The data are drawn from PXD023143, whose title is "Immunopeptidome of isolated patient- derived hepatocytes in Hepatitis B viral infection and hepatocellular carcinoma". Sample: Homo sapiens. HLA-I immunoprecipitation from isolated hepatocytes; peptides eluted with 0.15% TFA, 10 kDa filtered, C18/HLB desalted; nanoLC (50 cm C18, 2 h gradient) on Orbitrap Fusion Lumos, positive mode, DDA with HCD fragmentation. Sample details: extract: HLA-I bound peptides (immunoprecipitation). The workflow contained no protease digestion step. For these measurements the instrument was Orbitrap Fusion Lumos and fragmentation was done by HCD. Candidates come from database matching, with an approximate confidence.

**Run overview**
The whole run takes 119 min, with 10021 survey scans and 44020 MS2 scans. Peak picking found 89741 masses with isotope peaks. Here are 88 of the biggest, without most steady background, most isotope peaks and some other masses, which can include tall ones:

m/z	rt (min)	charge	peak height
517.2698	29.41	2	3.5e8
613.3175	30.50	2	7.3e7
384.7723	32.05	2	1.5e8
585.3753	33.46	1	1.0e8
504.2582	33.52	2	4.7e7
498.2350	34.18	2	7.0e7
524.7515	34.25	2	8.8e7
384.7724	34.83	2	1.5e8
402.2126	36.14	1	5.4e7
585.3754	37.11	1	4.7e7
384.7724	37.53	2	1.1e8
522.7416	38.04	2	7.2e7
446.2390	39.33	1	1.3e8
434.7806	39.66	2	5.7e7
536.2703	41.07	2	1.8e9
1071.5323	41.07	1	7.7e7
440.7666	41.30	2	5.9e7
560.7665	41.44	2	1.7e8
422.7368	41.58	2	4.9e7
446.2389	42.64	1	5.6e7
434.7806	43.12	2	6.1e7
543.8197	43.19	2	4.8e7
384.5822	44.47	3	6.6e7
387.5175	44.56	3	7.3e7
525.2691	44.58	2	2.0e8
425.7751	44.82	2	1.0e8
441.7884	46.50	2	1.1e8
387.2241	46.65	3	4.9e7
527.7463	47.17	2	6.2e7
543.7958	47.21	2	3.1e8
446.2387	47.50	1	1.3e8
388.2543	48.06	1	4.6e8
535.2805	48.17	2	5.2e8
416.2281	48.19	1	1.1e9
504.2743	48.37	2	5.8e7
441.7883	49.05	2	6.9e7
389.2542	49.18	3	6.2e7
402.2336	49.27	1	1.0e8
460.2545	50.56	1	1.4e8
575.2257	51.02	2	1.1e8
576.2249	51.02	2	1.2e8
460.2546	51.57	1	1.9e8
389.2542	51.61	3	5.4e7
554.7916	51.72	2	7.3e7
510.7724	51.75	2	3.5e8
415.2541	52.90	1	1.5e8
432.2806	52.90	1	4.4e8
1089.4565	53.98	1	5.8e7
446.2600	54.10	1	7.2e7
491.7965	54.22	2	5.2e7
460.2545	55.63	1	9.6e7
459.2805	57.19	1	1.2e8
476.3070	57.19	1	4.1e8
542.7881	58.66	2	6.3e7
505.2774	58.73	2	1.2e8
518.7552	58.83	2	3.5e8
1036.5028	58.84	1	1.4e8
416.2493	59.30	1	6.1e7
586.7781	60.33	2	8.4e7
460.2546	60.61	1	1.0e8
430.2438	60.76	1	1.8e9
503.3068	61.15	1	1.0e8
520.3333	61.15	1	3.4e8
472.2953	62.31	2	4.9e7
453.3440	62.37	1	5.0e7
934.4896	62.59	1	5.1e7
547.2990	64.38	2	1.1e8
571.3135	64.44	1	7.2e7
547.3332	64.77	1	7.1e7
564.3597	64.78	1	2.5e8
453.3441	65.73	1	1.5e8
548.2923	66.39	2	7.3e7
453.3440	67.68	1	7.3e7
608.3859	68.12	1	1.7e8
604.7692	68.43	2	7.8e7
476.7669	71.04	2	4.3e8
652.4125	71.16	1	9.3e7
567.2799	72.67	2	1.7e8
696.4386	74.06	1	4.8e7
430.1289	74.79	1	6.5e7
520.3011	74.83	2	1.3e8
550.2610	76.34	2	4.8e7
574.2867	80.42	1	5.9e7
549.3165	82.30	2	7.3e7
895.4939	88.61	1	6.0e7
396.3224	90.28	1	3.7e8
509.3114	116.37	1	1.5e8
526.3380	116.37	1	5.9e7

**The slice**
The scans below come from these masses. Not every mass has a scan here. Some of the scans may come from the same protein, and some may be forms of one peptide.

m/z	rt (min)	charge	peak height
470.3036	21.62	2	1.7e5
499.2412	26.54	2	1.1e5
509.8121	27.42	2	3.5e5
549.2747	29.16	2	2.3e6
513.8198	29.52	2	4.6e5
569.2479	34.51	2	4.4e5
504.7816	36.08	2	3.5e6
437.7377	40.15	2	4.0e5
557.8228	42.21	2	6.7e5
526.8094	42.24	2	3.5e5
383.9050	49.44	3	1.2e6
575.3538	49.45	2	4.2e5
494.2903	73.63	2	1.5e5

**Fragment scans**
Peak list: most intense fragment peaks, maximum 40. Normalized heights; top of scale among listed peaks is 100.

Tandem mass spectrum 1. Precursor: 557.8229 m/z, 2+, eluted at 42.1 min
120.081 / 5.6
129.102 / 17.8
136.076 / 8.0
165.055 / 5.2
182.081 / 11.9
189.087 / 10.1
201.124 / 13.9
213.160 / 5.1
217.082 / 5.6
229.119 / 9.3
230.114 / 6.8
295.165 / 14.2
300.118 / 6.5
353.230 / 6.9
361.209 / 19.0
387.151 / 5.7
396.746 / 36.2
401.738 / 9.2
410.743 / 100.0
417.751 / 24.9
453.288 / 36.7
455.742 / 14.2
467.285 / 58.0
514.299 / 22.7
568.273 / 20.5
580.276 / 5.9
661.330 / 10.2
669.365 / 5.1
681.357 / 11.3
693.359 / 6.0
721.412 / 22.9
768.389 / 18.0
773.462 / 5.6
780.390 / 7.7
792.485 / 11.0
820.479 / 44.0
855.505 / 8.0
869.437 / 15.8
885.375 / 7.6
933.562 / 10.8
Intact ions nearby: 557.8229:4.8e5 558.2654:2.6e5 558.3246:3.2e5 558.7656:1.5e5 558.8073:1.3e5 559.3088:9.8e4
What each peak is:
136.08 Y immonium
182.08 y1
201.12 internal-EV-CO
213.16 internal-VI
229.12 internal-EV
295.17 y2
361.21 b6^2+
401.74 b7-H2O^2+
410.74 b7^2+
467.29 b8^2+
721.41 b6
792.49 a7
820.48 b7
933.56 b8
Best match: RKHGLEVIY [0.90]
From: Heat shock protein HSP 90-alpha (HSP90AA1, P07900)

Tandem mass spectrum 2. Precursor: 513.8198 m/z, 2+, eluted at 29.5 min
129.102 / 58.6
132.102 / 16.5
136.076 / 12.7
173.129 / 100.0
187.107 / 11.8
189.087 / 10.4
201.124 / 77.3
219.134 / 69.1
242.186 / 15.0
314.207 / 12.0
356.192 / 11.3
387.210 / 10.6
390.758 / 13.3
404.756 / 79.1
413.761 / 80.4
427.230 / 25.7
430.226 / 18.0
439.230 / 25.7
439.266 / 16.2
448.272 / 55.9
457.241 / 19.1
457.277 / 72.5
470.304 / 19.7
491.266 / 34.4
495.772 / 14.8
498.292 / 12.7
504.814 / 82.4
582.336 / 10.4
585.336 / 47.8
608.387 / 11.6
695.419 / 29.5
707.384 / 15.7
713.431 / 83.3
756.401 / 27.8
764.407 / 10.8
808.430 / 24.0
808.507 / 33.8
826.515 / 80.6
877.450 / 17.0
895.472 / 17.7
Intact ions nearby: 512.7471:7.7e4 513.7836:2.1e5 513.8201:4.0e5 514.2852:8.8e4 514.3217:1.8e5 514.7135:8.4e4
What each peak is:
132.10 y1
173.13 a2
201.12 b2
219.13 y2
242.19 internal-LK
314.21 b3
356.19 y3
404.76 b7^2+
413.76 y7^2+
439.23 y4-H2O
439.27 b8-H2O^2+
448.27 b8^2+
457.24 y4
470.30 y8^2+
504.81 precursor-H2O^2+
585.34 y5
695.42 y6-H2O
713.43 y6
808.51 b7
826.52 y7
Best match: SLLKKTHSL [0.99]
From: Apolipoprotein C-IV (APOC4, P55056)

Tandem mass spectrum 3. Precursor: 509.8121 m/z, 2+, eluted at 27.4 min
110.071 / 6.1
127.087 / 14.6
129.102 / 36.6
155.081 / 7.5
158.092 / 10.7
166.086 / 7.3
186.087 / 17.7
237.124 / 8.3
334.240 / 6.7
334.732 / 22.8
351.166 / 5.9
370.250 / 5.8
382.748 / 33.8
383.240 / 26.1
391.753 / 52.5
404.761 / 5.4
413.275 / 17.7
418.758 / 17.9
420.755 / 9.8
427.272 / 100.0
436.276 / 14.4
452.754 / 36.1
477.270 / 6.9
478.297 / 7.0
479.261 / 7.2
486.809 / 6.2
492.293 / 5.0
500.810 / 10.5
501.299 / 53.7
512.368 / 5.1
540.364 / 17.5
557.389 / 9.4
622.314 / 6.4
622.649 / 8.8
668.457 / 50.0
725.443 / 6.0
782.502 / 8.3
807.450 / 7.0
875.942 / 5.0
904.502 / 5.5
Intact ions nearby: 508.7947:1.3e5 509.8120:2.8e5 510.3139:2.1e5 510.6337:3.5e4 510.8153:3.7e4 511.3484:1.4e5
What each peak is:
158.09 internal-NA-CO
166.09 y1
186.09 internal-NA
237.12 y2
334.73 b6^2+
351.17 y3
382.75 b7-H2O^2+
383.24 b7-NH3^2+
391.75 b7^2+
418.76 b8-NH3^2+
479.26 y4
500.81 precursor-H2O^2+
501.30 precursor-NH3^2+
512.37 a5
540.36 b5
668.46 b6
782.50 b7
Best match: RKAALKNAF [0.99]
From: DmX-like protein 2 (DMXL2, Q8TDJ6) (or a close relative)

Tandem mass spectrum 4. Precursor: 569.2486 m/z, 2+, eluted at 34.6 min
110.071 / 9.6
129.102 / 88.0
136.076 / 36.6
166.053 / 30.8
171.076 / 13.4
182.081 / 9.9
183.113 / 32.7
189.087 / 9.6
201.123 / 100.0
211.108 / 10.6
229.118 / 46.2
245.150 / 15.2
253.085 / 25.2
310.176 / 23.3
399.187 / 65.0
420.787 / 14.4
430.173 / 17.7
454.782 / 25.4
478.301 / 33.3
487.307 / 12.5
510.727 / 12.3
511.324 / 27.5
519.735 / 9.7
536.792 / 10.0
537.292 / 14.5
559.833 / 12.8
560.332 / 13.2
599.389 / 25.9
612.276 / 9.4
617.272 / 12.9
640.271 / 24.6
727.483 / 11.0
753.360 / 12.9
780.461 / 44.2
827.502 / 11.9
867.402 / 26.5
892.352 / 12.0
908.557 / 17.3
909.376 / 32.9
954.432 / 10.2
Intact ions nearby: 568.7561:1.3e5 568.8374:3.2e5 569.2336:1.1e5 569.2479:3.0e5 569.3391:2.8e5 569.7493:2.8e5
What each peak is:
110.07 H immonium
136.08 Y immonium
166.05 y1
189.09 y2-CH4SO
201.12 a2
211.11 b2-H2O
229.12 b2
253.09 y2
430.17 internal-YEH
617.27 y5
640.27 b5-H2O
753.36 b6-H2O
867.40 b7-H2O
892.35 y7-NH3
909.38 y7
954.43 b8-H2O
Best match: EVYEHINSM(+15.99) [0.99]
From: Cytochrome P450 4X1 (CYP4X1, Q8N118)

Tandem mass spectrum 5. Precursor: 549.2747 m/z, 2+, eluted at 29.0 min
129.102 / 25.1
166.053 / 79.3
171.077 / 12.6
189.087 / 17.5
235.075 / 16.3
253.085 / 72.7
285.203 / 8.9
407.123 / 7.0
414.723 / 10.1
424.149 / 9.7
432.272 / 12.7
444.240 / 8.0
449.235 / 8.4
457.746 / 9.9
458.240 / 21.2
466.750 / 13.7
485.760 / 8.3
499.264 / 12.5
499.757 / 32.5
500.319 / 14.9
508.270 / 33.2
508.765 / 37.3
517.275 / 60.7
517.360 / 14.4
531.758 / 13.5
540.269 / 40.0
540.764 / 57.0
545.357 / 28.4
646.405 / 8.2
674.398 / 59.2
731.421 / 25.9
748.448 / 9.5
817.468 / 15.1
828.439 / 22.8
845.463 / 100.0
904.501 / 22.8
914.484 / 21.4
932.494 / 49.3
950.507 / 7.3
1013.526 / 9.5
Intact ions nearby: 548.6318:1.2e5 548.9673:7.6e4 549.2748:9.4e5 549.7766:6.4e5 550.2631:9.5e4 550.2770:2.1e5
What each peak is:
166.05 y1
189.09 y2-CH4SO
235.08 y2-H2O
253.09 y2
285.20 b2
407.12 y4-NH3
414.72 b7-NH3^2+
424.15 y4
432.27 b3
457.75 b8-H2O^2+
458.24 b8-NH3^2+
466.75 b8^2+
517.28 precursor-CH4SO^2+
517.36 a4
540.27 precursor-H2O^2+
540.76 precursor-NH3^2+
545.36 b4
646.41 a5
674.40 b5
731.42 b6
817.47 a7
828.44 b7-NH3
845.46 b7
904.50 a8
914.48 b8-H2O
932.49 b8
Best match: RKFLEGNSM(+15.99) [0.99]
From: Phosphoinositide 3-kinase adapter protein 1 (PIK3AP1, Q6ZUJ8)

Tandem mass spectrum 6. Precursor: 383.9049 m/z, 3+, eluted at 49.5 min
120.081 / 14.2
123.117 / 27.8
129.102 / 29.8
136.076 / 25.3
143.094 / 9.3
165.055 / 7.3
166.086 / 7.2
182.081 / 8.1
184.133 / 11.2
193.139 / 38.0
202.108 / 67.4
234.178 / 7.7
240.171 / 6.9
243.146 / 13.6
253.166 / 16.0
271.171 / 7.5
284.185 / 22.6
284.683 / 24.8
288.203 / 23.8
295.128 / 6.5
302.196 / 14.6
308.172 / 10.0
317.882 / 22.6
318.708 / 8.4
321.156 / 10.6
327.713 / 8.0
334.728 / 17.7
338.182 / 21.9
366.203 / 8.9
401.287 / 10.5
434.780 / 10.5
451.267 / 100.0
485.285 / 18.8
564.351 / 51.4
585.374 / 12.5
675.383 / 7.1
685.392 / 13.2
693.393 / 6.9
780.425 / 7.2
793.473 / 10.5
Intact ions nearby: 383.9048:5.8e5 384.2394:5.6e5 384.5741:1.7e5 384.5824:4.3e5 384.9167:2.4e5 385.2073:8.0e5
What each peak is:
129.10 b2^2+
136.08 Y immonium
182.08 y1
240.17 b2-NH3
321.16 y2-NH3
338.18 y2
451.27 y3
564.35 y4
675.38 y5-H2O
693.39 y5
780.43 y6
Best match: KKLSELLRY [0.99]
From: Heat shock protein HSP 90-alpha (HSP90AA1, P07900)

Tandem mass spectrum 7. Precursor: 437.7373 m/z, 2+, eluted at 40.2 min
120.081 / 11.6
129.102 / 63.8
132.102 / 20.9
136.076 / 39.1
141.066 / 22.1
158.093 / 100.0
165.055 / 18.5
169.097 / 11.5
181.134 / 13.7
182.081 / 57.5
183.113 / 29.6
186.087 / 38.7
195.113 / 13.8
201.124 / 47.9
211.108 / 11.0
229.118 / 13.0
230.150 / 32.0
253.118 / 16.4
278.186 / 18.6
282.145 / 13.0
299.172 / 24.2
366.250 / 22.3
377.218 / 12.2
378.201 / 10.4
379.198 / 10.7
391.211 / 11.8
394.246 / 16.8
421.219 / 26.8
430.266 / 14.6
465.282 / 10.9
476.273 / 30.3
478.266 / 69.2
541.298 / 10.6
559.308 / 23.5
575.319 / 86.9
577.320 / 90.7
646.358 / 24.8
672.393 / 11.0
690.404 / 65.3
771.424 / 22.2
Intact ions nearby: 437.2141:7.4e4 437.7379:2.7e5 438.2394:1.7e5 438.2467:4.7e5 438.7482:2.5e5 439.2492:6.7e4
What each peak is:
136.08 Y immonium
182.08 y1
201.12 a2
211.11 b2-H2O
229.12 b2
253.12 y2
282.15 b3-H2O
379.20 b4-H2O
394.25 internal-APPK
478.27 y4
575.32 y5
646.36 y6
Best match: EVAPPKAY [0.99]
From: All-trans-retinol dehydrogenase [NAD(+)] ADH1B (ADH1B, P00325)

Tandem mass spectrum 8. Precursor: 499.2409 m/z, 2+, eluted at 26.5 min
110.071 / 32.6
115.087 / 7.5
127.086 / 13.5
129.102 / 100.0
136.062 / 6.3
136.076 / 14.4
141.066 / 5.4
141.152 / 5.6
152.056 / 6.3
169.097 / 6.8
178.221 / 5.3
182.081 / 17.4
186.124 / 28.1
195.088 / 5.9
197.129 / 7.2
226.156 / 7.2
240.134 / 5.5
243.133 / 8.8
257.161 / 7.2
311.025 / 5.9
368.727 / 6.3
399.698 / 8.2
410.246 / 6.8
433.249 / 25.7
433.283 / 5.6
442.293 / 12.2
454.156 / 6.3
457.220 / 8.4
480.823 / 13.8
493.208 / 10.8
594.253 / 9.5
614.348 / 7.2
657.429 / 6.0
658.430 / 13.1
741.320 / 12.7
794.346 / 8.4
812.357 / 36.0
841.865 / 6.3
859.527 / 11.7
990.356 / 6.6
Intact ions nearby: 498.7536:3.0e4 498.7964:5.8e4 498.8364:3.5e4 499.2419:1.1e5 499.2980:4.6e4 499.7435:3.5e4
What each peak is:
110.07 H immonium
136.08 Y immonium
169.10 b2-NH3
182.08 y1
186.12 b2
240.13 b3-NH3
257.16 b3
399.70 b8-H2O^2+
457.22 internal-AFTH
493.21 y4
594.25 y5
741.32 y6
794.35 y7-H2O
812.36 y7
Best match: GKAFTHSSY [0.99]
From: Zinc finger protein 846 (ZNF846, Q147U1)

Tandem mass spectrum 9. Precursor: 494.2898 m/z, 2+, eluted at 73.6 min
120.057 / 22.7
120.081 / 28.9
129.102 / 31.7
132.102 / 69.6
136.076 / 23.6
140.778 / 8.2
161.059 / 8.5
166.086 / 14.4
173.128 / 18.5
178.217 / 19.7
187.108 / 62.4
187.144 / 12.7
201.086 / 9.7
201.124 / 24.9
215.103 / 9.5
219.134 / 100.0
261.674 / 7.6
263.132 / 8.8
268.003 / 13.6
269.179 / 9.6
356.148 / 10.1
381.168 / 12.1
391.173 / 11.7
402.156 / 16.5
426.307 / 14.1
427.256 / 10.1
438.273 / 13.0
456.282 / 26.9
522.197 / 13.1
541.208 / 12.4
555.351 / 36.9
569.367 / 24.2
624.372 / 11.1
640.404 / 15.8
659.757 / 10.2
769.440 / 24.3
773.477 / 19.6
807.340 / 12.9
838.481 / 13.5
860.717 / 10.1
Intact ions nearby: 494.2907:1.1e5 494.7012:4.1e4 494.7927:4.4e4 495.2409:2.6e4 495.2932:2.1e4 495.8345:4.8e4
What each peak is:
132.10 y1
187.11 a2
201.09 internal-AE
201.12 y2-H2O
215.10 b2
219.13 y2
426.31 internal-KLLA
427.26 internal-LLAE
438.27 b4-H2O
456.28 b4
569.37 b5
640.40 b6
769.44 b7
773.48 y7
Best match: DVKLLAESL [0.99]
From: Intermembrane lipid transfer protein VPS13D (VPS13D, Q5THJ4)

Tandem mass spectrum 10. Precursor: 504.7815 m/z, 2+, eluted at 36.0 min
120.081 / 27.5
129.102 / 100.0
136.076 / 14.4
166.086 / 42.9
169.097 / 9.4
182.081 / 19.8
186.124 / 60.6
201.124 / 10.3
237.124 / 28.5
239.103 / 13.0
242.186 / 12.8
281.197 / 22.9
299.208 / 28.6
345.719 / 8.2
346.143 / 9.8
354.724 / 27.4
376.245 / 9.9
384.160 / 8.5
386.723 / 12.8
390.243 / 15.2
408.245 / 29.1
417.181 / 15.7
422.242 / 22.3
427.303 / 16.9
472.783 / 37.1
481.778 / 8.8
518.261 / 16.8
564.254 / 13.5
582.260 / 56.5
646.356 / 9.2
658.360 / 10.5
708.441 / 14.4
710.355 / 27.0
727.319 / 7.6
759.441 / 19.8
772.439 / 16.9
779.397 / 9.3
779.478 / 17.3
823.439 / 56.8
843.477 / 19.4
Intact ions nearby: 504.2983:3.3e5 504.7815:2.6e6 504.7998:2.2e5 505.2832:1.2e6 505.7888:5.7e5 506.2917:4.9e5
What each peak is:
120.08 F immonium
166.09 y1
169.10 b2-NH3
186.12 b2
237.12 y2
242.19 internal-KL
281.20 b3-H2O
299.21 b3
346.14 internal-PTM(+15.99)
384.16 y3
386.72 b7^2+
417.18 internal-PTM(+15.99)A
422.24 b8^2+
427.30 b4
472.78 precursor-CH4SO^2+
518.26 y5-CH4SO
564.25 y5-H2O
582.26 y5
646.36 y6-CH4SO
708.44 b7-CH4SO
710.36 y6
759.44 y7-CH4SO
772.44 b7
779.48 b8-CH4SO
823.44 y7
843.48 b8
Best match: GKLKPTM(+15.99)AF [0.99]
From: Hydroxysteroid dehydrogenase-like protein 2 (HSDL2, Q6YN16)

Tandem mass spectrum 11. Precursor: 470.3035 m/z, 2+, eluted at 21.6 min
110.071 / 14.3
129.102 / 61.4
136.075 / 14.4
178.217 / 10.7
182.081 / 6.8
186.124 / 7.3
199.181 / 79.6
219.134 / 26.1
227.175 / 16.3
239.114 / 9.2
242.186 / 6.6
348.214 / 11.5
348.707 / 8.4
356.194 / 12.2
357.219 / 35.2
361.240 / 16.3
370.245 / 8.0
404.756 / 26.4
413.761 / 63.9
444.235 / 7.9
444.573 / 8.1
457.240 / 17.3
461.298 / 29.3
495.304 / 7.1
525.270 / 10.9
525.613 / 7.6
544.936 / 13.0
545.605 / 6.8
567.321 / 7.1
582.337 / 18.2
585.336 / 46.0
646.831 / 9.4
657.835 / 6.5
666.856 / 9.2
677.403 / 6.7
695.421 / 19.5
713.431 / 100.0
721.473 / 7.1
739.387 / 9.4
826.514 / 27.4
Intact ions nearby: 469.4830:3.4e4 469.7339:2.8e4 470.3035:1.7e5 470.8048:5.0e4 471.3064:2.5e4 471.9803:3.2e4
Against scan 2, this peptide measures about 87.03 Da lighter. Recurring here: scan 2's y2, y3, y4, y5, y6, y7 and y7^2+. Shifted by that mass, divided by the ion's charge: scan 2's b3 to 227.18 (b2 here), b7 to 721.47 (b6 here), b7^2+ to 361.24 (b6^2+ here), b8^2+ to 404.76 (b7^2+ here).
What each peak is:
110.07 H immonium
199.18 a2
219.13 y2
227.18 b2
239.11 internal-TH
242.19 b4^2+
348.21 y6-H2O^2+
348.71 y6-NH3^2+
356.19 y3
357.22 y6^2+
361.24 b6^2+
404.76 b7^2+
413.76 y7^2+
457.24 y4
461.30 precursor-H2O^2+
495.30 internal-KKTH
567.32 y5-H2O
585.34 y5
695.42 y6-H2O
713.43 y6
721.47 b6
826.51 y7
Best match: LLKKTHSL [0.99]
From: Apolipoprotein C-IV (APOC4, P55056)

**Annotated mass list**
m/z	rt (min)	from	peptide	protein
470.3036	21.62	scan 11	LLKKTHSL	APOC4
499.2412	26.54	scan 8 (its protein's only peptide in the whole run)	GKAFTHSSY	ZNF846 (rests on one peptide)
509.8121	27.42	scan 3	RKAALKNAF	DMXL2 (or a close relative)
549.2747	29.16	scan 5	RKFLEGNSM(+15.99)	PIK3AP1
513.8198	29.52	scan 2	SLLKKTHSL	APOC4
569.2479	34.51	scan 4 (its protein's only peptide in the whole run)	EVYEHINSM(+15.99)	CYP4X1 (rests on one peptide)
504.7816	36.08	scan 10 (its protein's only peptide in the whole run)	GKLKPTM(+15.99)AF	HSDL2 (rests on one peptide)
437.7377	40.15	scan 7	EVAPPKAY	ADH1B
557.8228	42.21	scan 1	RKHGLEVIY	HSP90AA1
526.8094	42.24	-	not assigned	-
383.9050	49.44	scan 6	KKLSELLRY	HSP90AA1
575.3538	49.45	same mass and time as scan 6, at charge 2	KKLSELLRY	HSP90AA1
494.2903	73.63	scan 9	DVKLLAESL	VPS13D

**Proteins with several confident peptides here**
- Scans 1 and 6: 2 peptides of Heat shock protein HSP 90-alpha (HSP90AA1, P07900). These scans cover residues 457-465 and 512-520 of its 732 residues.
- Scans 2 and 11: 2 peptides of Apolipoprotein C-IV (APOC4, P55056). These scans cover residues 107-115 of its 127 residues.